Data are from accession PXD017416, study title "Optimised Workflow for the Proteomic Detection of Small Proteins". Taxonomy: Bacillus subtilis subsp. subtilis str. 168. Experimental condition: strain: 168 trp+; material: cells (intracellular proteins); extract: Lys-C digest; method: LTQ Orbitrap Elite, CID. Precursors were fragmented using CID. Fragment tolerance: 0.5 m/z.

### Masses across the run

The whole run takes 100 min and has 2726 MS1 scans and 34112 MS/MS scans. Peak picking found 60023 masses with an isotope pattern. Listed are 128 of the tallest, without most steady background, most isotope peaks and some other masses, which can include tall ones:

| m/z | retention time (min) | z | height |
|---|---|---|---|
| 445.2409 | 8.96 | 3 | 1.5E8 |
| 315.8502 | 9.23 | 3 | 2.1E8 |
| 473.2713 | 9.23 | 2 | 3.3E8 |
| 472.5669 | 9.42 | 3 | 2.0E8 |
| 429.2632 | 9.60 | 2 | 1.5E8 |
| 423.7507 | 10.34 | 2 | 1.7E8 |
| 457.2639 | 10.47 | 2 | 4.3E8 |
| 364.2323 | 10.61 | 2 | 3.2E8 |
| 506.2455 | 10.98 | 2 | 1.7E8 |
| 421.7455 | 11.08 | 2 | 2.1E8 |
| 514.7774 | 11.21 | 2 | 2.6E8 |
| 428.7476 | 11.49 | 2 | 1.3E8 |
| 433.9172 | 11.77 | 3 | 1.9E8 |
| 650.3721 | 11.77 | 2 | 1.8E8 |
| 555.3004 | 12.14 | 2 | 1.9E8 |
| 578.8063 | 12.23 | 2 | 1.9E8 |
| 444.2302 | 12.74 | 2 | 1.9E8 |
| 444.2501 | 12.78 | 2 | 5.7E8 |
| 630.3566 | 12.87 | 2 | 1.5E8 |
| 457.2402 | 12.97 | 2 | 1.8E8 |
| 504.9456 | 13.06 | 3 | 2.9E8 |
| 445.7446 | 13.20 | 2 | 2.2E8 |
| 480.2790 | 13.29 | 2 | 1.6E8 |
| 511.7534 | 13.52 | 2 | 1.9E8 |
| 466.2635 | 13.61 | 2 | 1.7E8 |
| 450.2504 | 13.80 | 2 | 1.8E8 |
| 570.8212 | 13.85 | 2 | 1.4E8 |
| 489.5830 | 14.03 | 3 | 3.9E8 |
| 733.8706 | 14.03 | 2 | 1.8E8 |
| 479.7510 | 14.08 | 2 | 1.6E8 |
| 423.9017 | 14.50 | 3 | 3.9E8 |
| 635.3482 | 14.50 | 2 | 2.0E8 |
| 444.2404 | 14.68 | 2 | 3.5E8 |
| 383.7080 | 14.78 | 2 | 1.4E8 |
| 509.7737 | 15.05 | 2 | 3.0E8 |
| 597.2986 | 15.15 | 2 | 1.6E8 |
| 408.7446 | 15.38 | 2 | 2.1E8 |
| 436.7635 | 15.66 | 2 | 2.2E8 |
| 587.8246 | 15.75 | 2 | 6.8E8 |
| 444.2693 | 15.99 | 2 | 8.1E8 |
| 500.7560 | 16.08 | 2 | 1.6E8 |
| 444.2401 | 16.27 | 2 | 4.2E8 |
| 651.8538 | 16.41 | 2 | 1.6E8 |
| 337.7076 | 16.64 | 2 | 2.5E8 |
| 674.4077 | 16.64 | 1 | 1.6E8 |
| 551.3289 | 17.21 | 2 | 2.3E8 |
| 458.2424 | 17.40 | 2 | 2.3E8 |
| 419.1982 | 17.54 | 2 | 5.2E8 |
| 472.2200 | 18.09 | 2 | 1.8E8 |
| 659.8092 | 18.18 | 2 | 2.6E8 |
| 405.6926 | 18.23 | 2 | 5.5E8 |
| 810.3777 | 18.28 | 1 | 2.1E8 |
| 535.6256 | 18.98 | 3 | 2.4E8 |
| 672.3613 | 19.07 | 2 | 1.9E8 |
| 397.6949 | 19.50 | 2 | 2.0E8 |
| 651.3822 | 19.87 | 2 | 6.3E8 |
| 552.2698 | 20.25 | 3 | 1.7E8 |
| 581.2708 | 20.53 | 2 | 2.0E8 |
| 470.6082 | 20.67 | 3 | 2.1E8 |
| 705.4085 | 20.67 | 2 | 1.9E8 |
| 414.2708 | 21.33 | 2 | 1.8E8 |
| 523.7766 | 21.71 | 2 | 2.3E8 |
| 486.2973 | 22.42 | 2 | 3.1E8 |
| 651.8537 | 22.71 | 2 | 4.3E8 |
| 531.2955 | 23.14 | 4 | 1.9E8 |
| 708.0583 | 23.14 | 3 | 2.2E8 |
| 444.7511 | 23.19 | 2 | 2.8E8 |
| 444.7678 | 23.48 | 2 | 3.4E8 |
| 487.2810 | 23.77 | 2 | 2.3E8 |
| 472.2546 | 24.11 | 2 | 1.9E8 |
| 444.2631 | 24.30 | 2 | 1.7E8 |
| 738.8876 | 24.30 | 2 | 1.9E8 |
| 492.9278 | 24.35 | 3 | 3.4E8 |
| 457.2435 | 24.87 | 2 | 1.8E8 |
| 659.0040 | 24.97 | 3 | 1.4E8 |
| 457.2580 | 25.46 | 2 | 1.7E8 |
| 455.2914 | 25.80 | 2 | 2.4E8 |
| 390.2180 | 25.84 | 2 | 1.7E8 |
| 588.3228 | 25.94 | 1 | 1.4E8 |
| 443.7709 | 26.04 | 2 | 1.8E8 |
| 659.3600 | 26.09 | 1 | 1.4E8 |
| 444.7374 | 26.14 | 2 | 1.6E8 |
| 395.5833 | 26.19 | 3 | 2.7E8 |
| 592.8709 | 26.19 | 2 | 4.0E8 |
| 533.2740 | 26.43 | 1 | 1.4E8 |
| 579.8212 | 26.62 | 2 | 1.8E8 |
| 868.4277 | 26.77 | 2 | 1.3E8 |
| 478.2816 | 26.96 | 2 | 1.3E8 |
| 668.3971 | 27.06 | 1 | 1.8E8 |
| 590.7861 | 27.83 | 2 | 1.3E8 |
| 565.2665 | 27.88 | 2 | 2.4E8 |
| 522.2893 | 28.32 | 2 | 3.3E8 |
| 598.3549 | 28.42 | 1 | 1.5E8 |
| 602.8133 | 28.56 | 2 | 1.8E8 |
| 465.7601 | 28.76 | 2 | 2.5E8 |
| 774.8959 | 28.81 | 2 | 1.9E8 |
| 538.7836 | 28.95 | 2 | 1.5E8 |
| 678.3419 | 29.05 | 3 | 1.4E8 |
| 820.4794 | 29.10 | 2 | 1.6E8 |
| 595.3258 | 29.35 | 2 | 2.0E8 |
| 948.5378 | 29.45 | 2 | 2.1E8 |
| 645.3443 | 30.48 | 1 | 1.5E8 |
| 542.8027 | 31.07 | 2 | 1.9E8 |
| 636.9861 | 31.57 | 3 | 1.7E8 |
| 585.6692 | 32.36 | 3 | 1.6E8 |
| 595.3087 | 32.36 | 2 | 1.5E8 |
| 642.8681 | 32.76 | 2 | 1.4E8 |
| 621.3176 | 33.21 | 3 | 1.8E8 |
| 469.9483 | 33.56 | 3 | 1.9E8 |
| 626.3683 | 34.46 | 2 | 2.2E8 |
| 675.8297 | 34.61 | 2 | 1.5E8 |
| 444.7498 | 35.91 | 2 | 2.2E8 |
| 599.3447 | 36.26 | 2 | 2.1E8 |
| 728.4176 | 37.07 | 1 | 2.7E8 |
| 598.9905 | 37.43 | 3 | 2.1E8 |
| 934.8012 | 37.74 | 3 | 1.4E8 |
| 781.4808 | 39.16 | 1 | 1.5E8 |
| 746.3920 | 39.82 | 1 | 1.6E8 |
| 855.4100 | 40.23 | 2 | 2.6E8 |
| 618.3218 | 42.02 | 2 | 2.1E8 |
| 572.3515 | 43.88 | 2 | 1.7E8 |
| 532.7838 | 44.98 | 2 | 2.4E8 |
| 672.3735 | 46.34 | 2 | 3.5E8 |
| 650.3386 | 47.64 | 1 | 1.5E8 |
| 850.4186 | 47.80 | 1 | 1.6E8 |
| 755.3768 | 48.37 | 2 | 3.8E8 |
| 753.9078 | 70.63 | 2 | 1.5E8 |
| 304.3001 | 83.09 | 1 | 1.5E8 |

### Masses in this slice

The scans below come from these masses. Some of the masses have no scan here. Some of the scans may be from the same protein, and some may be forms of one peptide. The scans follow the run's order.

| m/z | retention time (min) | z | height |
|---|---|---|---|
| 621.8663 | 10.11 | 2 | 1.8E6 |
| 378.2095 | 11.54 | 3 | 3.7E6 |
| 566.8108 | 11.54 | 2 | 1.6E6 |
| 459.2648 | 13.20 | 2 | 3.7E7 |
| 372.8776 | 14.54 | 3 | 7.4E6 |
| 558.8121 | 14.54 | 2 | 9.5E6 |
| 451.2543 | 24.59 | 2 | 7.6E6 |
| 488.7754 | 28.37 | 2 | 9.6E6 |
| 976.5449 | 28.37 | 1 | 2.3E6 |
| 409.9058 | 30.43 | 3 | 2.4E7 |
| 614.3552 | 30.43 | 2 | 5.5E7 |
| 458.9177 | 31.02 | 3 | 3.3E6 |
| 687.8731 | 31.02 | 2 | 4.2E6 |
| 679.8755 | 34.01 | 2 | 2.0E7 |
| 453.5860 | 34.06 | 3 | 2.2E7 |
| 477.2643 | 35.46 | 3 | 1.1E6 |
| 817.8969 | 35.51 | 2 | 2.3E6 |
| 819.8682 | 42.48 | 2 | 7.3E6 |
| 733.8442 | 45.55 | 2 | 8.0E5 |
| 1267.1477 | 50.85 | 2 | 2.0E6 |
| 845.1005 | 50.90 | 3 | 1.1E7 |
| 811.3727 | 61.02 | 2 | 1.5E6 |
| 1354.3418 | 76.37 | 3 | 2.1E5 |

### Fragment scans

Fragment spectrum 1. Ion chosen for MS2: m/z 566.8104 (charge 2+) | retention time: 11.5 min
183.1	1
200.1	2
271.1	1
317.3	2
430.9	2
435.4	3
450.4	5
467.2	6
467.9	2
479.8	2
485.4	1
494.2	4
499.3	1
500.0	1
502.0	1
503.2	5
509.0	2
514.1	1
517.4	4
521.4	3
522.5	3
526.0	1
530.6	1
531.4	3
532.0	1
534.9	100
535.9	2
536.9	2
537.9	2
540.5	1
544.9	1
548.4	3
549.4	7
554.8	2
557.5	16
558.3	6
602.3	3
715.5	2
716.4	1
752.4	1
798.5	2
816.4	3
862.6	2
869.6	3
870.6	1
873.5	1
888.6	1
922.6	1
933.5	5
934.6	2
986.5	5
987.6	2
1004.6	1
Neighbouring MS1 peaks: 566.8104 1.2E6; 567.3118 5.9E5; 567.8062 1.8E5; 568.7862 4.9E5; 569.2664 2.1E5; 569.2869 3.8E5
Top candidate: AQAM[Oxidation]IREGLK
Confidence: confident, 99%
Close rivals: none found
Source protein: Chaperonin GroEL (groEL, P28598)
Peak annotations:
- 317.3: y3
- 602.3: y5
- 715.5: y6
- 933.5: y8
- 467.2: y8++
- 200.1: b2
- 816.4: b7
- 986.5: b9
- 503.2: a5
- 557.5: precursor-H2O++
- 716.4: y6 isotope
- 934.6: y8 isotope
- 987.6: b9 isotope

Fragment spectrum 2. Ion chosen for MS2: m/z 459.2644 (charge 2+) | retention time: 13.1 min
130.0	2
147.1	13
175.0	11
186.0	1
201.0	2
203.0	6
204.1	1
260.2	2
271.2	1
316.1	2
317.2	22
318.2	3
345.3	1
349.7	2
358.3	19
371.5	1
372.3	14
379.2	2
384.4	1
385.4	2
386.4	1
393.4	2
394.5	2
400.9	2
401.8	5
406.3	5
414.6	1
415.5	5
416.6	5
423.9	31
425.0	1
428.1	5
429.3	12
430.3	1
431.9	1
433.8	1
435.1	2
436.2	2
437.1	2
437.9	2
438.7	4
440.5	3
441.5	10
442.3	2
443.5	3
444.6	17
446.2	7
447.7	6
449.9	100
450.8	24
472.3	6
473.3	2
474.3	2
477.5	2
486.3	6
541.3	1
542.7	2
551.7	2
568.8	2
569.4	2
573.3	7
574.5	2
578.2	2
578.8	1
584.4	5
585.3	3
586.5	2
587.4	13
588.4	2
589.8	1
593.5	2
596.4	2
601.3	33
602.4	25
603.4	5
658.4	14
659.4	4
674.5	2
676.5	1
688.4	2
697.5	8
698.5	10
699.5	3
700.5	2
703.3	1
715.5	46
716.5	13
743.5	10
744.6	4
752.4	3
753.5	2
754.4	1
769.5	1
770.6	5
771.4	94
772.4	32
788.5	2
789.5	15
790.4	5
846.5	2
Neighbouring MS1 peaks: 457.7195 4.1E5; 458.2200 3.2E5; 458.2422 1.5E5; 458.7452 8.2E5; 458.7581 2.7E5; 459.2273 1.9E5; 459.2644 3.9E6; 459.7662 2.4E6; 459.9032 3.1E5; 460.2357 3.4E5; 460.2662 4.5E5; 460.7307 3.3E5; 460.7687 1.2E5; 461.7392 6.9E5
Compared with scan 1, this peptide measures about 215.09 Da lighter. The peaks in common include that scan's y3, y5 and y6. Shifted by that mass: that scan's b7 to 601.3 (b5 here), b9 to 771.4 (b7 here).
Top candidate: AMIREGLK
Confidence: confident, 99%
Close rivals: none found
Source protein: Chaperonin GroEL (groEL, P28598)
Peak annotations:
- 147.1: y1
- 260.2: y2
- 317.2: y3
- 602.4: y5
- 715.5: y6
- 358.3: y6++
- 846.5: y7
- 423.9: y7++
- 203.0: b2
- 472.3: b4
- 601.3: b5
- 658.4: b6
- 771.4: b7
- 429.3: y4-NH3
- 697.5: y6-H2O
- 698.5: y6-NH3
- 175.0: a2
- 573.3: a5
- 743.5: a7
- 449.9: precursor-H2O++
- 430.3: y4-NH3 isotope
- 473.3: b4 isotope
- 603.4: y5 isotope
- 659.4: b6 isotope
- 699.5: y6-NH3 isotope
- 716.5: y6 isotope
- 772.4: b7 isotope

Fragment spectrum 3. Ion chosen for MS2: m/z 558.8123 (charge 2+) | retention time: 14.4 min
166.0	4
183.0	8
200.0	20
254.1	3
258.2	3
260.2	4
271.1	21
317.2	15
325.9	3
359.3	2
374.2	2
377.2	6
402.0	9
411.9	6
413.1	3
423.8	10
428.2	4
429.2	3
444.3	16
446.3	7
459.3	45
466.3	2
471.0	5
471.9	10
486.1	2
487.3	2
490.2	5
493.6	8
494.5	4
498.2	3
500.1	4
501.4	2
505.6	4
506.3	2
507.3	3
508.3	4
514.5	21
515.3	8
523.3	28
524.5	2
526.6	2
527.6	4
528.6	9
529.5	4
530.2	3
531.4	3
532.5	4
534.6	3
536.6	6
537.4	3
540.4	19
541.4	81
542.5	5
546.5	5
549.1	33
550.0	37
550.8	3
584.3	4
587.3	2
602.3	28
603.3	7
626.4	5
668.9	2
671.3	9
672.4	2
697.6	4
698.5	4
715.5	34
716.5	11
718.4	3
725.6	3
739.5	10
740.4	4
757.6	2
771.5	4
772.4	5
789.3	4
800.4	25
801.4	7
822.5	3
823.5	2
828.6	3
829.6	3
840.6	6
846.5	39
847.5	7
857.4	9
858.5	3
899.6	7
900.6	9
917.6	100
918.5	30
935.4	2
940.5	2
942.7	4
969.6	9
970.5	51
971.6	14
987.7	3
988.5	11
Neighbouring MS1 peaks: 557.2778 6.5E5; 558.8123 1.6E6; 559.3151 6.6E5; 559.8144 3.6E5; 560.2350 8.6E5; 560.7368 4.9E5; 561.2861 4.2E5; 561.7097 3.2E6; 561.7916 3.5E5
Relative to scan 1, the neutral mass is about 16.00 Da lighter. Shared peaks include that scan's b2, y3, y5 and y6. Moved by the same mass, divided by the ion's charge: that scan's b7 to 800.4, b9 to 970.5, y8 to 917.6, y8++ to 459.3.
Top candidate: AQAMIREGLK
Confidence: confident, 99%
Close rivals: none found
Source protein: Chaperonin GroEL (groEL, P28598)
Peak annotations:
- 260.2: y2
- 317.2: y3
- 446.3: y4
- 602.3: y5
- 715.5: y6
- 846.5: y7
- 423.8: y7++
- 917.6: y8
- 459.3: y8++
- 523.3: y9++
- 200.0: b2
- 271.1: b3
- 515.3: b5
- 671.3: b6
- 800.4: b7
- 857.4: b8
- 970.5: b9
- 428.2: y4-H2O
- 584.3: y5-H2O
- 899.6: y8-H2O
- 183.0: b2-NH3
- 254.1: b3-NH3
- 498.2: b5-NH3
- 374.2: a4
- 550.0: precursor-H2O++
- 603.3: y5 isotope
- 672.4: b6 isotope
- 716.5: y6 isotope
- 801.4: b7 isotope
- 847.5: y7 isotope
- 858.5: b8 isotope
- 918.5: y8 isotope
- 971.6: b9 isotope

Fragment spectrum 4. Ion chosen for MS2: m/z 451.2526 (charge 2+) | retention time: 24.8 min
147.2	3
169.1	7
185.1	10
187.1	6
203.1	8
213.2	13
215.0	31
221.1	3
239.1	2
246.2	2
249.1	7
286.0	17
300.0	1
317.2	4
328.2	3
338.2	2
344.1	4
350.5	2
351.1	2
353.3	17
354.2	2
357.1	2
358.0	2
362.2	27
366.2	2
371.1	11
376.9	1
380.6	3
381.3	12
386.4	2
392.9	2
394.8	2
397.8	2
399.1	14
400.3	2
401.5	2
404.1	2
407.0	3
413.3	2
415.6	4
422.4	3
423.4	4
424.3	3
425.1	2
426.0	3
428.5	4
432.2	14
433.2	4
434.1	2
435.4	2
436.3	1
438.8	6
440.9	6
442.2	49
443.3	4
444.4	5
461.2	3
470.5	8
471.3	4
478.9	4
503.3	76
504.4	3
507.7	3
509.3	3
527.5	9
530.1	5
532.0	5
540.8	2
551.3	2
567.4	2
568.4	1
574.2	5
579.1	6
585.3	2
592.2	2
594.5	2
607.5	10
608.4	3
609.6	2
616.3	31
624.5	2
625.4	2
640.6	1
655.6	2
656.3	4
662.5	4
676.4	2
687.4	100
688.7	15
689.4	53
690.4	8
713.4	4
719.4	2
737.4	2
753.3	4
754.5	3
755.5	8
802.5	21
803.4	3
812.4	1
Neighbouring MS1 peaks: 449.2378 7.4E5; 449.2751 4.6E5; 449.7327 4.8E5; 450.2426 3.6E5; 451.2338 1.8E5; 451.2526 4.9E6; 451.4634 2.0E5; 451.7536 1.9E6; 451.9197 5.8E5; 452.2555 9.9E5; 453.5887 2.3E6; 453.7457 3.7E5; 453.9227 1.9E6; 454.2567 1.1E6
Top candidate: VDALADAVK
Confidence: confident, 99%
Close rivals: none found
Source protein: Chaperonin GroEL (groEL, P28598)
Peak annotations:
- 147.2: y1
- 317.2: y3
- 432.2: y4
- 503.3: y5
- 616.3: y6
- 687.4: y7
- 802.5: y8
- 215.0: b2
- 286.0: b3
- 399.1: b4
- 585.3: b6
- 656.3: b7
- 755.5: b8
- 381.3: b4-H2O
- 567.4: b6-H2O
- 737.4: b8-H2O
- 187.1: a2
- 442.2: precursor-H2O++
- 400.3: b4 isotope
- 433.2: y4 isotope
- 504.4: y5 isotope
- 803.4: y8 isotope

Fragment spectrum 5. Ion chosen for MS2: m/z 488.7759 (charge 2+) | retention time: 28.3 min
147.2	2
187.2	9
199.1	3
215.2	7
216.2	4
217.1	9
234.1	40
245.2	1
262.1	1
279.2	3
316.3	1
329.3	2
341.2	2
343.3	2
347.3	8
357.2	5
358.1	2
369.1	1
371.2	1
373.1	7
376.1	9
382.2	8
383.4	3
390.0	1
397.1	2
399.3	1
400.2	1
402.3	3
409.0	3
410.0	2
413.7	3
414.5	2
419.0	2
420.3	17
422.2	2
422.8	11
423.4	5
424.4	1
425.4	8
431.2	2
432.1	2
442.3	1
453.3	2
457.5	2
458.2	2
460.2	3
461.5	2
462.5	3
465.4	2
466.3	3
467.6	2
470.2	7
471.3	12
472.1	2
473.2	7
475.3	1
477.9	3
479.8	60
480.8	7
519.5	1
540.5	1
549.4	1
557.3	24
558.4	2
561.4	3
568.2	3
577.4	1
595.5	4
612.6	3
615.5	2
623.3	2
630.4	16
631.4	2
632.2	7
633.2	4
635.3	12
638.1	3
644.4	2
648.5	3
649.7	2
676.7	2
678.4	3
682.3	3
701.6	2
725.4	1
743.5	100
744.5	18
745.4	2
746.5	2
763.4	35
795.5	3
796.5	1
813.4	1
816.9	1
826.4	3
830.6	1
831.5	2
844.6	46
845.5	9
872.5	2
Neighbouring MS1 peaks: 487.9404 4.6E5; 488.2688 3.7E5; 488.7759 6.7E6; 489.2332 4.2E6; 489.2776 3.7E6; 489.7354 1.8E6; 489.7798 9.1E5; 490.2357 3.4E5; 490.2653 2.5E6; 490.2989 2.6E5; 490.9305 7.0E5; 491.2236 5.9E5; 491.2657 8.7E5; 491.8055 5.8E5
Top candidate: KFGSPLITN
Confidence: confident, 99%
Close rivals: none found
Source protein: Chaperonin GroEL (groEL, P28598)
Peak annotations:
- 234.1: y2
- 347.3: y3
- 557.3: y5
- 644.4: y6
- 420.3: b4
- 630.4: b6
- 743.5: b7
- 844.6: b8
- 422.8: b8++
- 217.1: y2-NH3
- 831.5: y8-NH3
- 402.3: b4-H2O
- 826.4: b8-H2O
- 479.8: precursor-H2O++
- 558.4: y5 isotope
- 631.4: b6 isotope
- 744.5: b7 isotope
- 845.5: b8 isotope

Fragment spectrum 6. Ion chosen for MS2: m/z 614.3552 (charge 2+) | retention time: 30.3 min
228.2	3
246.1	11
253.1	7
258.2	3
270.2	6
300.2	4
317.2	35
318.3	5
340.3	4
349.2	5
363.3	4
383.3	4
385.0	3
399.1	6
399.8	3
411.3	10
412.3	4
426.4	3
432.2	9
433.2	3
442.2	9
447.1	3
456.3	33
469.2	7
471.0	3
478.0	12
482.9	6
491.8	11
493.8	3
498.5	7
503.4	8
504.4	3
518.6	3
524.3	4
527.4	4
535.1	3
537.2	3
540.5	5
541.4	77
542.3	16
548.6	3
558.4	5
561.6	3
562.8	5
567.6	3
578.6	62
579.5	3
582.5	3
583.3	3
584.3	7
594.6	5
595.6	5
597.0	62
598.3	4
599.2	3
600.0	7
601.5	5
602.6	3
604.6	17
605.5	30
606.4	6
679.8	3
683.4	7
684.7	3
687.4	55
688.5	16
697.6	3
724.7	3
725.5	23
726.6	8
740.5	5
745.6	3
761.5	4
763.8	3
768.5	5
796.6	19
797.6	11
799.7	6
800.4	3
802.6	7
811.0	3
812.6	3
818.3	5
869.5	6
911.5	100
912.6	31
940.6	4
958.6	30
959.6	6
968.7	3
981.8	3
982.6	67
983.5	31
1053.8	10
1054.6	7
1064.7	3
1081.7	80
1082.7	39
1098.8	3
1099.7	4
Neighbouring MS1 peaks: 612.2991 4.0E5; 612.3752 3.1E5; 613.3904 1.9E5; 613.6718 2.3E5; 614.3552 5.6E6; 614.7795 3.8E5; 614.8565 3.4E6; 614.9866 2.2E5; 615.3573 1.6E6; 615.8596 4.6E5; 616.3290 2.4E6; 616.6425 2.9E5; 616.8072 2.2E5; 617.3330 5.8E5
Compared with scan 4, this peptide measures about 326.21 Da heavier. Recurring here: scan 4's y3, y4, y5 and y7. Moved by the same mass: that scan's b2 to 541.4 (b5 here), b4 to 725.5 (b7 here), b6 to 911.5 (b9 here), b7 to 982.6 (b10 here), b8 to 1081.7 (b11 here).
Top candidate: LRGVDALADAVK
Confidence: confident, 99%
Close rivals: none found
Source protein: Chaperonin GroEL (groEL, P28598)
Peak annotations:
- 246.1: y2
- 317.2: y3
- 432.2: y4
- 503.4: y5
- 687.4: y7
- 958.6: y10
- 270.2: b2
- 541.4: b5
- 725.5: b7
- 796.6: b8
- 911.5: b9
- 456.3: b9++
- 982.6: b10
- 491.8: b10++
- 1081.7: b11
- 228.2: y2-H2O
- 442.2: y9-H2O++
- 940.6: y10-H2O
- 253.1: b2-NH3
- 524.3: b5-NH3
- 1064.7: b11-NH3
- 605.5: precursor-H2O++
- 433.2: y4 isotope
- 504.4: y5 isotope
- 542.3: b5 isotope
- 688.5: y7 isotope
- 726.6: b7 isotope
- 797.6: b8 isotope
- 912.6: b9 isotope
- 959.6: y10 isotope
- 983.5: b10 isotope
- 1082.7: b11 isotope

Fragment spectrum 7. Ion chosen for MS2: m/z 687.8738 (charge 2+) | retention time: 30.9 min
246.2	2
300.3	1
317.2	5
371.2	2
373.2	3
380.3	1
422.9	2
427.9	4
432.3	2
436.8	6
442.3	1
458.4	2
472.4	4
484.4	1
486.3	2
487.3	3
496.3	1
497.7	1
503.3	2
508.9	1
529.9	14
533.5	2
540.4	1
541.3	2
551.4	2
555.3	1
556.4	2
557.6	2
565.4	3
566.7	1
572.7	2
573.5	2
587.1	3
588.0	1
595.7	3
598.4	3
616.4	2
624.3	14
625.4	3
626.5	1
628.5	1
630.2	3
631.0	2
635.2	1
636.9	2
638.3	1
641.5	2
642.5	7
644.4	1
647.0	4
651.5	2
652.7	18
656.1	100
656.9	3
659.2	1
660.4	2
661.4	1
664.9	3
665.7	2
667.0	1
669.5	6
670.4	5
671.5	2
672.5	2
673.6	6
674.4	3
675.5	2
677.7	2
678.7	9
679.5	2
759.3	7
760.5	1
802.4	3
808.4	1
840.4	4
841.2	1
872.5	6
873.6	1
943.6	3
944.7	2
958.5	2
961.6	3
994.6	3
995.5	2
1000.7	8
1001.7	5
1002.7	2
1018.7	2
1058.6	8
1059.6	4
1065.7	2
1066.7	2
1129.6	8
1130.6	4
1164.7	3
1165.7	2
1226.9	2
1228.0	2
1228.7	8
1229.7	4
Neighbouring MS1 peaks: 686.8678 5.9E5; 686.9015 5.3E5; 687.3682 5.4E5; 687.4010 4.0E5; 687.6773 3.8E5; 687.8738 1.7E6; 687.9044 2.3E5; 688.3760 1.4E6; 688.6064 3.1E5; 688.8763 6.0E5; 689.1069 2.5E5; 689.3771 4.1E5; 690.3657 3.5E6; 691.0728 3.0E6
Relative to scan 6, this peptide measures about 147.04 Da heavier. Recurring here: that scan's y3, y4 and y5. Shifted by that mass, divided by the ion's charge: that scan's b7 to 872.5 (b8 here), b8 to 943.6 (b9 here), b9 to 1058.6 (b10 here), b9++ to 529.9 (b10++ here), b10 to 1129.6 (b11 here).
Top candidate: M[Oxidation]LRGVDALADAVK
Confidence: confident, 99%
Close rivals: none found
Source protein: Chaperonin GroEL (groEL, P28598)
Peak annotations:
- 317.2: y3
- 432.3: y4
- 503.3: y5
- 616.4: y6
- 802.4: y8
- 759.3: b7
- 872.5: b8
- 943.6: b9
- 1058.6: b10
- 529.9: b10++
- 1129.6: b11
- 1228.7: b12
- 598.4: y6-H2O
- 669.5: y7-H2O
- 678.7: precursor-H2O++
- 760.5: b7 isotope
- 873.6: b8 isotope
- 944.7: b9 isotope
- 1059.6: b10 isotope
- 1130.6: b11 isotope
- 1229.7: b12 isotope

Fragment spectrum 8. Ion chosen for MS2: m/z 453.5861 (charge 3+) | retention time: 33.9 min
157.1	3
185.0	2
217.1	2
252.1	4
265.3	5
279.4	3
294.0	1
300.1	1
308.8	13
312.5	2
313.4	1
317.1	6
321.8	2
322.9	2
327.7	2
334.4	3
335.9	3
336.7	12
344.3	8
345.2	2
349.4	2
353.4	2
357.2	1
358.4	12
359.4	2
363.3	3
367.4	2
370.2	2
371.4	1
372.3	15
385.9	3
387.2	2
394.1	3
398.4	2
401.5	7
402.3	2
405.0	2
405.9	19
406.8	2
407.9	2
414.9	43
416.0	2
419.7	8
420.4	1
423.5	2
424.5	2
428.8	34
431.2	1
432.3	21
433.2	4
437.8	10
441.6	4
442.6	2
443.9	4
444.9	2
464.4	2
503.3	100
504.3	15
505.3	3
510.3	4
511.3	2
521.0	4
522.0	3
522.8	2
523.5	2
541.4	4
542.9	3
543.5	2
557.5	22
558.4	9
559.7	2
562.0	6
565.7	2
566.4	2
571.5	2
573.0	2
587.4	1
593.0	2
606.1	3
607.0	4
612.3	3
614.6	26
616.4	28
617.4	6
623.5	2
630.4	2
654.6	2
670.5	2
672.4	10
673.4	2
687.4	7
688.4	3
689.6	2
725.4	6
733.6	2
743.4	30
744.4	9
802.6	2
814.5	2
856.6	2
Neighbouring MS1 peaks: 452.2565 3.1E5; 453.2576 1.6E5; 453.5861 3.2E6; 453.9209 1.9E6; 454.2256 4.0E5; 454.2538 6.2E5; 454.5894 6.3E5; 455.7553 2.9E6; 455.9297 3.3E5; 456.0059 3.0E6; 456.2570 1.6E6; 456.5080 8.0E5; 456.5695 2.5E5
Compared with scan 7, the neutral mass is about 16.00 Da lighter. Recurring here: scan 7's y4, y5, y6 and y8. Shifted by that mass: scan 7's b7 to 743.4.
Top candidate: MLRGVDALADAVK
Confidence: confident, 99%
Close rivals: none found
Source protein: Chaperonin GroEL (groEL, P28598)
Peak annotations:
- 432.3: y4
- 503.3: y5
- 616.4: y6
- 308.8: y6++
- 687.4: y7
- 344.3: y7++
- 802.6: y8
- 614.6: y12++
- 672.4: b6
- 336.7: b6++
- 743.4: b7
- 428.8: b8++
- 607.0: b12++
- 725.4: b7-H2O
- 372.3: b7++ or y11+++
- 557.5: b11++ or b5
- 433.2: y4 isotope
- 504.3: y5 isotope
- 617.4: y6 isotope
- 673.4: b6 isotope
- 688.4: y7 isotope
- 744.4: b7 isotope

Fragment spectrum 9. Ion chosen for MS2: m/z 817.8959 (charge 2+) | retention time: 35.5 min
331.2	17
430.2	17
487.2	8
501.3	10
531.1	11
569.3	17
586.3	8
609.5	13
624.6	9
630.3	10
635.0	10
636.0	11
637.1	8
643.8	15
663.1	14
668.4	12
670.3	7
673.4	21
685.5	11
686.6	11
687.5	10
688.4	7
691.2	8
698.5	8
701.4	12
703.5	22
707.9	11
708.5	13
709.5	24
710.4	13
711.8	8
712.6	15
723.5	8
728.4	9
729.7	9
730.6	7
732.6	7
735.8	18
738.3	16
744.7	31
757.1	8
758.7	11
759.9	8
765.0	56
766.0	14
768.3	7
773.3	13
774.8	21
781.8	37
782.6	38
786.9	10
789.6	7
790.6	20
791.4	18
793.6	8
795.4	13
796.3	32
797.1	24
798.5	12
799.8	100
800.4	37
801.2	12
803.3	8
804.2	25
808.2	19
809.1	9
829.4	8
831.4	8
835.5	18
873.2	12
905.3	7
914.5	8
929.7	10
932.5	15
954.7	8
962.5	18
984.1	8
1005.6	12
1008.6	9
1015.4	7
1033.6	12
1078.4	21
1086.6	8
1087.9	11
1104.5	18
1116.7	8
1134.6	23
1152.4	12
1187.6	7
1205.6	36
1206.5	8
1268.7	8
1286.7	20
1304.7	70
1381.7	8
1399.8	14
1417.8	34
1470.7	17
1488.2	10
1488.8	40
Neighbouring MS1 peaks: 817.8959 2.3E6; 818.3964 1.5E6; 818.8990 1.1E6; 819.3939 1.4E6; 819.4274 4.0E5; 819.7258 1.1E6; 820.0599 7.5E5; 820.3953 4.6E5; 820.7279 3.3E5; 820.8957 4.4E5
Top candidate: TNDVAGDGTTTATVLAQ
Confidence: confident, 99%
Close rivals: none found
Source protein: Chaperonin GroEL (groEL, P28598)
Peak annotations:
- 703.5: y7
- 962.5: y10
- 1134.6: y12
- 501.3: b5
- 673.4: b7
- 831.4: b9
- 932.5: b10
- 1033.6: b11
- 1104.5: b12
- 1417.8: b15
- 1488.8: b16
- 914.5: b10-H2O
- 1015.4: b11-H2O
- 1086.6: b12-H2O
- 1399.8: b15-H2O
- 1470.7: b16-H2O
- 803.3: a9
- 331.2: b3 or y3
- 430.2: b4 or y4
- 1205.6: y13 or b13
- 1286.7: y14-H2O or b14-H2O
- 1304.7: y14 or b14

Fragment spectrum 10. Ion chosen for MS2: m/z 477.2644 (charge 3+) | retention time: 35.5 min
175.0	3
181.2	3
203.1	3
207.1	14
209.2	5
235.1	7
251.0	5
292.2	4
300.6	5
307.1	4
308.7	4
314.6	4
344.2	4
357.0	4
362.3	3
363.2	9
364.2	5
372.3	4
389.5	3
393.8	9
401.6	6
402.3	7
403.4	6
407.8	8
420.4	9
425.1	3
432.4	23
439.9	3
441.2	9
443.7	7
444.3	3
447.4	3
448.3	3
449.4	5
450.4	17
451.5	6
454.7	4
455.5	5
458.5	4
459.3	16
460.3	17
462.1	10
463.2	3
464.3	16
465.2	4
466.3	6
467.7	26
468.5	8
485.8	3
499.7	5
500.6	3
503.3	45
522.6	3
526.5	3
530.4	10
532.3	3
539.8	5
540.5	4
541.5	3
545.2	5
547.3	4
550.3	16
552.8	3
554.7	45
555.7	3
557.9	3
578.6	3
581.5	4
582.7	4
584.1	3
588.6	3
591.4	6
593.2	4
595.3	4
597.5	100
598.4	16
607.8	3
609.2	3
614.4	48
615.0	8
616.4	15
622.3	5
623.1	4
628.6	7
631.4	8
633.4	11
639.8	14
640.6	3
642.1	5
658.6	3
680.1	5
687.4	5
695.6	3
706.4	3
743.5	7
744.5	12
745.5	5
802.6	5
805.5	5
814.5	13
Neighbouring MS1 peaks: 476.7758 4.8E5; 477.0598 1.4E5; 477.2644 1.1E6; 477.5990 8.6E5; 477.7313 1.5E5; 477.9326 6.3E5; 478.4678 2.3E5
Relative to scan 8, this peptide measures about 71.03 Da heavier. Recurring here: that scan's y4, y5, y6, y7 and y12++. Moved by the same mass, divided by the ion's charge: that scan's b6 to 743.5 (b7 here), b7 to 814.5 (b8 here), b8++ to 464.3 (b9++ here).
Top candidate: AMLRGVDALADAVK
Confidence: confident, 99%
Close rivals: none found
Source protein: Chaperonin GroEL (groEL, P28598)
Peak annotations:
- 432.4: y4
- 503.3: y5
- 616.4: y6
- 687.4: y7
- 614.4: y12++
- 203.1: b2
- 743.5: b7
- 814.5: b8
- 407.8: b8++
- 464.3: b9++
- 363.2: b7-H2O++
- 633.4: b13-H2O++

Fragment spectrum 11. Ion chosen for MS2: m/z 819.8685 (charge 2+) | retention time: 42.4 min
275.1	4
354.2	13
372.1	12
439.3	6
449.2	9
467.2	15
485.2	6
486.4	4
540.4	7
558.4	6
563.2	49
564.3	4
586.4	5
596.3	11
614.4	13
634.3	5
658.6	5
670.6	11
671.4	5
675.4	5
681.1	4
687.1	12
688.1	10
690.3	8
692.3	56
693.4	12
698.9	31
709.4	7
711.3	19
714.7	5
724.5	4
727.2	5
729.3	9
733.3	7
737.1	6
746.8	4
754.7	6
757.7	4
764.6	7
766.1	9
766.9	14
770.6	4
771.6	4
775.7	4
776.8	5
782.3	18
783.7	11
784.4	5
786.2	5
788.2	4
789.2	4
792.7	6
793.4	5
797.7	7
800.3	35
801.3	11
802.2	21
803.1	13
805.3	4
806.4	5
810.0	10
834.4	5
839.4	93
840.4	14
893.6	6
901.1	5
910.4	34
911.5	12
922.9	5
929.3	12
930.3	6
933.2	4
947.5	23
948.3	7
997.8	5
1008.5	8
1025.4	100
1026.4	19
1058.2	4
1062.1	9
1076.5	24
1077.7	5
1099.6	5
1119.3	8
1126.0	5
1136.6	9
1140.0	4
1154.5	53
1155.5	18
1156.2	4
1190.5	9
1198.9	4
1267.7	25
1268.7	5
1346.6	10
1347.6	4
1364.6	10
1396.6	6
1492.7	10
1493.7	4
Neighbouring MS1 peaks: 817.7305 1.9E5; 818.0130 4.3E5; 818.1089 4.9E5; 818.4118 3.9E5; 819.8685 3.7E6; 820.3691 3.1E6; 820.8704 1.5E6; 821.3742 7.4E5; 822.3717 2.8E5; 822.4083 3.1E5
Top candidate: EIELEDPFEN[Deamidated]M[Oxidation]GAK
Confidence: fairly confident, 85%
Close rivals: none found
Source protein: a variant or close relative of Chaperonin GroEL (groEL, P28598)
Peak annotations:
- 275.1: y3
- 910.4: y8
- 1025.4: y9
- 1154.5: y10
- 1267.7: y11
- 634.3: y11++
- 1396.6: y12
- 698.9: y12++
- 372.1: b3
- 485.2: b4
- 614.4: b5
- 729.3: b6
- 1364.6: b11
- 1492.7: b13
- 1008.5: y9-NH3
- 354.2: b3-H2O
- 467.2: b4-H2O
- 596.3: b5-H2O
- 711.3: b6-H2O
- 1346.6: b11-H2O
- 586.4: a5
- 911.5: y8 isotope
- 1026.4: y9 isotope
- 1155.5: y10 isotope
- 1268.7: y11 isotope
- 1493.7: b13 isotope

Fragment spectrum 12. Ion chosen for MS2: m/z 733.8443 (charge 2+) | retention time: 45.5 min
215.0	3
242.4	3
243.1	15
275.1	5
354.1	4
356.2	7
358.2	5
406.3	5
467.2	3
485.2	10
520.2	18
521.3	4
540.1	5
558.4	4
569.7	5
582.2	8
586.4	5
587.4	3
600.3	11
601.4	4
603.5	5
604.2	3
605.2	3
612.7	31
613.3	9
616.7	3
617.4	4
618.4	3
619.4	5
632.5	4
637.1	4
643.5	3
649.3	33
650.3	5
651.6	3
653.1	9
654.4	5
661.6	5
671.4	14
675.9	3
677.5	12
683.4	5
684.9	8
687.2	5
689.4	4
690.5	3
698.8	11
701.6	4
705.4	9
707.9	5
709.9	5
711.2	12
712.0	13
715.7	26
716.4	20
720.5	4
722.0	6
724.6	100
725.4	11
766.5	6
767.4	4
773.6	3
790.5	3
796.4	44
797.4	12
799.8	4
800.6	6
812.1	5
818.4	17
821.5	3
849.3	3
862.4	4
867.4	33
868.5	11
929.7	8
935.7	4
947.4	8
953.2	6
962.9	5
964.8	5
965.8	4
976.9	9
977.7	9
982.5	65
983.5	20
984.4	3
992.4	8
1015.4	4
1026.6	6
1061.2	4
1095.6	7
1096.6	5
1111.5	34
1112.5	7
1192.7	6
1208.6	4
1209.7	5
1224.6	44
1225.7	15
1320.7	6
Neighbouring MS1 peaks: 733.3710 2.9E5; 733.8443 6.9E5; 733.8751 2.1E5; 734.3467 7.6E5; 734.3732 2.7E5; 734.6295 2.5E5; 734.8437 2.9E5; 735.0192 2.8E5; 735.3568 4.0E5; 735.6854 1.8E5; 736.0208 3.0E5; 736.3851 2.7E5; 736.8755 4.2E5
Top candidate: IELEDAFENMGAK
Confidence: confident, 99%
Close rivals: none found
Source protein: Chaperonin GroEL (groEL, P28598)
Peak annotations:
- 275.1: y3
- 406.3: y4
- 520.2: y5
- 649.3: y6
- 796.4: y7
- 867.4: y8
- 982.5: y9
- 1111.5: y10
- 1224.6: y11
- 612.7: y11++
- 677.5: y12++
- 243.1: b2
- 356.2: b3
- 485.2: b4
- 600.3: b5
- 671.4: b6
- 818.4: b7
- 947.4: b8
- 1320.7: b12
- 849.3: y8-H2O
- 467.2: b4-H2O
- 582.2: b5-H2O
- 215.0: a2
- 724.6: precursor-H2O++
- 521.3: y5 isotope
- 601.4: b5 isotope
- 650.3: y6 isotope
- 797.4: y7 isotope
- 868.5: y8 isotope
- 983.5: y9 isotope
- 1112.5: y10 isotope
- 1225.7: y11 isotope

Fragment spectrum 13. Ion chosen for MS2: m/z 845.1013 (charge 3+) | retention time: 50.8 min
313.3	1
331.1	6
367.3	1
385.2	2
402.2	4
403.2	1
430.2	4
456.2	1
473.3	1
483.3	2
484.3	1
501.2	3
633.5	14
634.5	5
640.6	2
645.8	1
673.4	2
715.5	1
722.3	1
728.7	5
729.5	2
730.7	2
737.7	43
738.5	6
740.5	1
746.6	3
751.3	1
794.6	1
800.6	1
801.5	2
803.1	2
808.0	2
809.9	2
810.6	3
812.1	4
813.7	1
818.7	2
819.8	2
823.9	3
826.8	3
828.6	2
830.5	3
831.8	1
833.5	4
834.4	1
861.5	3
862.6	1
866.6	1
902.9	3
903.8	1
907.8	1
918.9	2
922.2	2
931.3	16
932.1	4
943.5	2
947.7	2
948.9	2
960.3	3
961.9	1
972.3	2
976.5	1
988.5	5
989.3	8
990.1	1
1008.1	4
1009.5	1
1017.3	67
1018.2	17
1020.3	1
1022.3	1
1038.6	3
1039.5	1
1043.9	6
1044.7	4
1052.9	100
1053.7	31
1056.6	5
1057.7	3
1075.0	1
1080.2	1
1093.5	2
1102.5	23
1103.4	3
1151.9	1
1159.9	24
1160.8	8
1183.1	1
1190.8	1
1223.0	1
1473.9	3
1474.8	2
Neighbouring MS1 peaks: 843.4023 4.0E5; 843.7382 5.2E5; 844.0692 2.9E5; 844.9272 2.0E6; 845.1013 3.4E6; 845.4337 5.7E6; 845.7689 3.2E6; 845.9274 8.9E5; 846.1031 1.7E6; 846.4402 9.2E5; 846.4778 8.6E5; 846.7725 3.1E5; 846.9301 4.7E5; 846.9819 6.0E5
Top candidate: TNDVAGDGTTTATVLAQAMIREGLK
Confidence: confident, 99%
Close rivals: none found
Source protein: Chaperonin GroEL (groEL, P28598)
Peak annotations:
- 801.5: y15++
- 931.3: y18++
- 988.5: y19++
- 1017.3: y20++
- 1052.9: y21++
- 1102.5: y22++
- 1159.9: y23++
- 331.1: b3
- 430.2: b4
- 501.2: b5
- 673.4: b7
- 1008.1: y20-H2O++
- 402.2: a4

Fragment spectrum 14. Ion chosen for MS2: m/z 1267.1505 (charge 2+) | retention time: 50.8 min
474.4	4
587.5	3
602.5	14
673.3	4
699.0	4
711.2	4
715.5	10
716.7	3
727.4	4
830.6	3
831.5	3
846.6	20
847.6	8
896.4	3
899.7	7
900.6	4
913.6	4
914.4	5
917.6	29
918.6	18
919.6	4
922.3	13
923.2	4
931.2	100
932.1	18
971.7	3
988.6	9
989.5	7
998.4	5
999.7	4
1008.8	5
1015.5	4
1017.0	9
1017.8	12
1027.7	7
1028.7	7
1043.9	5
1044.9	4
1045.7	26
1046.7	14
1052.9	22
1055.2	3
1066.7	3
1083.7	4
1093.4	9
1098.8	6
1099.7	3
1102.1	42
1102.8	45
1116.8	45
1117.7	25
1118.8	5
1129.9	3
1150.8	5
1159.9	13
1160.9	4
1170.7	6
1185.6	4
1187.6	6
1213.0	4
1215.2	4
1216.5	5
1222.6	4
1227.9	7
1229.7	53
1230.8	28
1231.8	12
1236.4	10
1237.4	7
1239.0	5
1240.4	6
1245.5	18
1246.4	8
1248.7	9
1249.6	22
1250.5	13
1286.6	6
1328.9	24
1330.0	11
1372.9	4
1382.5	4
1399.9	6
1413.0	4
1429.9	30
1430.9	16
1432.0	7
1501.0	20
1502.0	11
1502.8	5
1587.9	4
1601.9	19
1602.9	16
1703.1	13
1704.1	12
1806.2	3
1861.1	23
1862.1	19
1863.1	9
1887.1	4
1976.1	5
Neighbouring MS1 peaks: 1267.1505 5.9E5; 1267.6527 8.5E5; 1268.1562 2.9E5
Same neutral mass as scan 13, in a different charge state and at about the same time. Recurring here: that scan's b7, y18++, y19++, y20++, y21++, y22++ and y23++.
Top candidate: TNDVAGDGTTTATVLAQAMIREGLK
Confidence: confident, 99%
Close rivals: none found
Source protein: Chaperonin GroEL (groEL, P28598)
Peak annotations:
- 602.5: y5
- 715.5: y6
- 846.6: y7
- 917.6: y8
- 1045.7: y9
- 1116.8: y10
- 1229.7: y11
- 1328.9: y12
- 1429.9: y13
- 1501.0: y14
- 1601.9: y15
- 1703.1: y16
- 1861.1: y18
- 931.2: y18++
- 1976.1: y19
- 988.6: y19++
- 1017.0: y20++
- 1052.9: y21++
- 1102.1: y22++
- 1159.9: y23++
- 673.3: b7
- 831.5: b9
- 1027.7: y9-H2O
- 1028.7: y9-NH3
- 1098.8: y10-H2O
- 1413.0: y13-NH3
- 922.3: y18-H2O++
- 1093.4: y22-H2O++
- 914.4: b10-H2O
- 1015.5: b11-H2O
- 1187.6: b13-H2O
- 1286.6: b14-H2O
- 716.7: y6 isotope
- 847.6: y7 isotope
- 918.6: y8 isotope
- 1046.7: y9 isotope
- 1117.7: y10 isotope
- 1230.8: y11 isotope
- 1330.0: y12 isotope
- 1430.9: y13 isotope
- 1502.0: y14 isotope
- 1602.9: y15 isotope
- 1704.1: y16 isotope
- 1862.1: y18 isotope

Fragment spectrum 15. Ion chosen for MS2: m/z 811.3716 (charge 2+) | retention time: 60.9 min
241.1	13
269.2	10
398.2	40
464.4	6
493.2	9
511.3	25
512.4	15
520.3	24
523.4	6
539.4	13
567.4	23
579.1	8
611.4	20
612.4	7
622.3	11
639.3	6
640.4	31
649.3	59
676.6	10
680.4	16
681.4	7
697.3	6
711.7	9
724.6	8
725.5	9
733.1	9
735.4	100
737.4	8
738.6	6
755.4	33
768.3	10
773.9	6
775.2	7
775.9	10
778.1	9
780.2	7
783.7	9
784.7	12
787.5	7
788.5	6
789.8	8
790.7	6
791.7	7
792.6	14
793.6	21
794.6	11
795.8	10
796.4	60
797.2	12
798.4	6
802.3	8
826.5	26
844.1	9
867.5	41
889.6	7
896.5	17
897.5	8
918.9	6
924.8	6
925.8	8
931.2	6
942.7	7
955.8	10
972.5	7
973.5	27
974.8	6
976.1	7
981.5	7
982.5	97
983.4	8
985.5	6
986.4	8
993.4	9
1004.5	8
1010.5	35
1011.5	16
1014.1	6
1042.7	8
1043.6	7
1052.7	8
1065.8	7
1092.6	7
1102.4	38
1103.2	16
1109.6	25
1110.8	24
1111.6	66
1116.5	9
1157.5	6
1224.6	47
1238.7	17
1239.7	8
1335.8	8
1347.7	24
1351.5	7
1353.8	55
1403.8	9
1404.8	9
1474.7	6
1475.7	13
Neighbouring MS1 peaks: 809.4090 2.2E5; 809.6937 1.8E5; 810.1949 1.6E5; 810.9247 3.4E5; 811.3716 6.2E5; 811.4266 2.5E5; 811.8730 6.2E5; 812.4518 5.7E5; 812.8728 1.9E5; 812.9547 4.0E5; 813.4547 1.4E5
Top candidate: EIELEDPFENMGAK
Confidence: fairly confident, 90%
Close rivals: none found
Source protein: a variant or close relative of Chaperonin GroEL (groEL, P28598)
Peak annotations:
- 520.3: y5
- 649.3: y6
- 796.4: y7
- 826.5: b7
- 973.5: b8
- 1102.4: b9
- 1347.7: b11
- 1404.8: b12
- 1475.7: b13
- 1474.7: y13-H2O
- 802.3: precursor-H2O++
- 797.2: y7 isotope

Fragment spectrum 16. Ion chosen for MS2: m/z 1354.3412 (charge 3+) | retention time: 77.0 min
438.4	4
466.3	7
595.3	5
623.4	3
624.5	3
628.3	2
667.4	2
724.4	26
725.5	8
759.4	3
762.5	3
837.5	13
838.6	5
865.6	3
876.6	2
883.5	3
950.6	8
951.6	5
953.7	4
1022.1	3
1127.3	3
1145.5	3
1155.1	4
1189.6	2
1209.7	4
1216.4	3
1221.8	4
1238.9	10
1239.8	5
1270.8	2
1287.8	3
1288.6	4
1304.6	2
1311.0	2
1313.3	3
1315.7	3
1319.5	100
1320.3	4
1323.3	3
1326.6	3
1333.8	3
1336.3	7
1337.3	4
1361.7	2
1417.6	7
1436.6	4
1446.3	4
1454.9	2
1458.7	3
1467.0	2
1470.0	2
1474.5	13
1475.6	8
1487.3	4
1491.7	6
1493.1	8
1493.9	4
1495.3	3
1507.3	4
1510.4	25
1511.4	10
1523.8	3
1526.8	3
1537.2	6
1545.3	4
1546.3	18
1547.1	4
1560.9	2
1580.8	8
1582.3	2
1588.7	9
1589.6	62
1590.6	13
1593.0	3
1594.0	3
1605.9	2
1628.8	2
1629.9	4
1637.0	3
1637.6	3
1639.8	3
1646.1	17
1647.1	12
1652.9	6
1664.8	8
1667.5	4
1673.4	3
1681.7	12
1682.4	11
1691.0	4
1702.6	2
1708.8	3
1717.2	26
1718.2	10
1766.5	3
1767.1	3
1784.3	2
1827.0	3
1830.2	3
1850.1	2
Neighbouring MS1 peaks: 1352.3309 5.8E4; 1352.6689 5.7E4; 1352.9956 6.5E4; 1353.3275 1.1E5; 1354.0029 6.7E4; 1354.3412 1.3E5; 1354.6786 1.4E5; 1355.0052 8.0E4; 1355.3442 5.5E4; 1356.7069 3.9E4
Top candidate: ESIAQVAAISAADEEVGSLIAEAMERVGN[Deamidated]DDVITIEESK
Confidence: leaning, 70%
Close rivals: ESIAQVAAISAADEEVGSLIAEAMERVGNDDVITIEESK picked at isotope +1 (doubtful, 15%)
Source protein: a variant or close relative of Chaperonin GroEL (groEL, P28598)
Peak annotations (first sequence):
- 1288.6: y24++
- 1510.4: y28++
- 1546.3: y29++
- 1589.6: y30++
- 1646.1: y31++
- 1681.7: y32++
- 1717.2: y33++
- 628.3: b6
- 883.5: b9
- 1209.7: b13-H2O
- 1238.9: y23++ or y36-H2O+++

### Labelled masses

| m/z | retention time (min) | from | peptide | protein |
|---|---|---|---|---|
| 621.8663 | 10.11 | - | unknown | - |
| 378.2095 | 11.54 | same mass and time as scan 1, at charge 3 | AQAM[Oxidation]IREGLK | groEL |
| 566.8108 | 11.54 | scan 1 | AQAM[Oxidation]IREGLK | groEL |
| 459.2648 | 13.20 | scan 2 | AMIREGLK | groEL |
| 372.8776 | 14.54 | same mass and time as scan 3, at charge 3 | AQAMIREGLK | groEL |
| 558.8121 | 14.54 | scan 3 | AQAMIREGLK | groEL |
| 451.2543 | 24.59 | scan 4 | VDALADAVK | groEL |
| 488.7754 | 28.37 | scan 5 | KFGSPLITN | groEL |
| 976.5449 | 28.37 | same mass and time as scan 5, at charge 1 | KFGSPLITN | groEL |
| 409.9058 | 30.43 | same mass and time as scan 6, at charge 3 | LRGVDALADAVK | groEL |
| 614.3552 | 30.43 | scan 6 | LRGVDALADAVK | groEL |
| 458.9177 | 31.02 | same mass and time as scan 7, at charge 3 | M[Oxidation]LRGVDALADAVK | groEL |
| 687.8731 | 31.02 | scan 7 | M[Oxidation]LRGVDALADAVK | groEL |
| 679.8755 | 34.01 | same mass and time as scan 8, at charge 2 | MLRGVDALADAVK | groEL |
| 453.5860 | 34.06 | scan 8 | MLRGVDALADAVK | groEL |
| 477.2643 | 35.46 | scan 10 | AMLRGVDALADAVK | groEL |
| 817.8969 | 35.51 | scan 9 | TNDVAGDGTTTATVLAQ | groEL |
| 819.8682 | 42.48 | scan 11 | EIELEDPFEN[Deamidated]M[Oxidation]GAK | a variant or close relative of groEL |
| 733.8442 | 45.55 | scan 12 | IELEDAFENMGAK | groEL |
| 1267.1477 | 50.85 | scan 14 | TNDVAGDGTTTATVLAQAMIREGLK | groEL |
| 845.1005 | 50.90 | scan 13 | TNDVAGDGTTTATVLAQAMIREGLK | groEL |
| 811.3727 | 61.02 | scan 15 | EIELEDPFENMGAK | a variant or close relative of groEL |
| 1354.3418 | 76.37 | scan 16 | ESIAQVAAISAADEEVGSLIAEAMERVGN[Deamidated]DDVITIEESK (uncertain) | a variant or close relative of groEL |

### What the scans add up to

- Scans 1, 2, 3, 4, 5, 6, 7, 8, 9, 10, 11, 12, 13, 14, 15 and 16: 12 peptides of Chaperonin GroEL (groEL, P28598) or of its close relatives.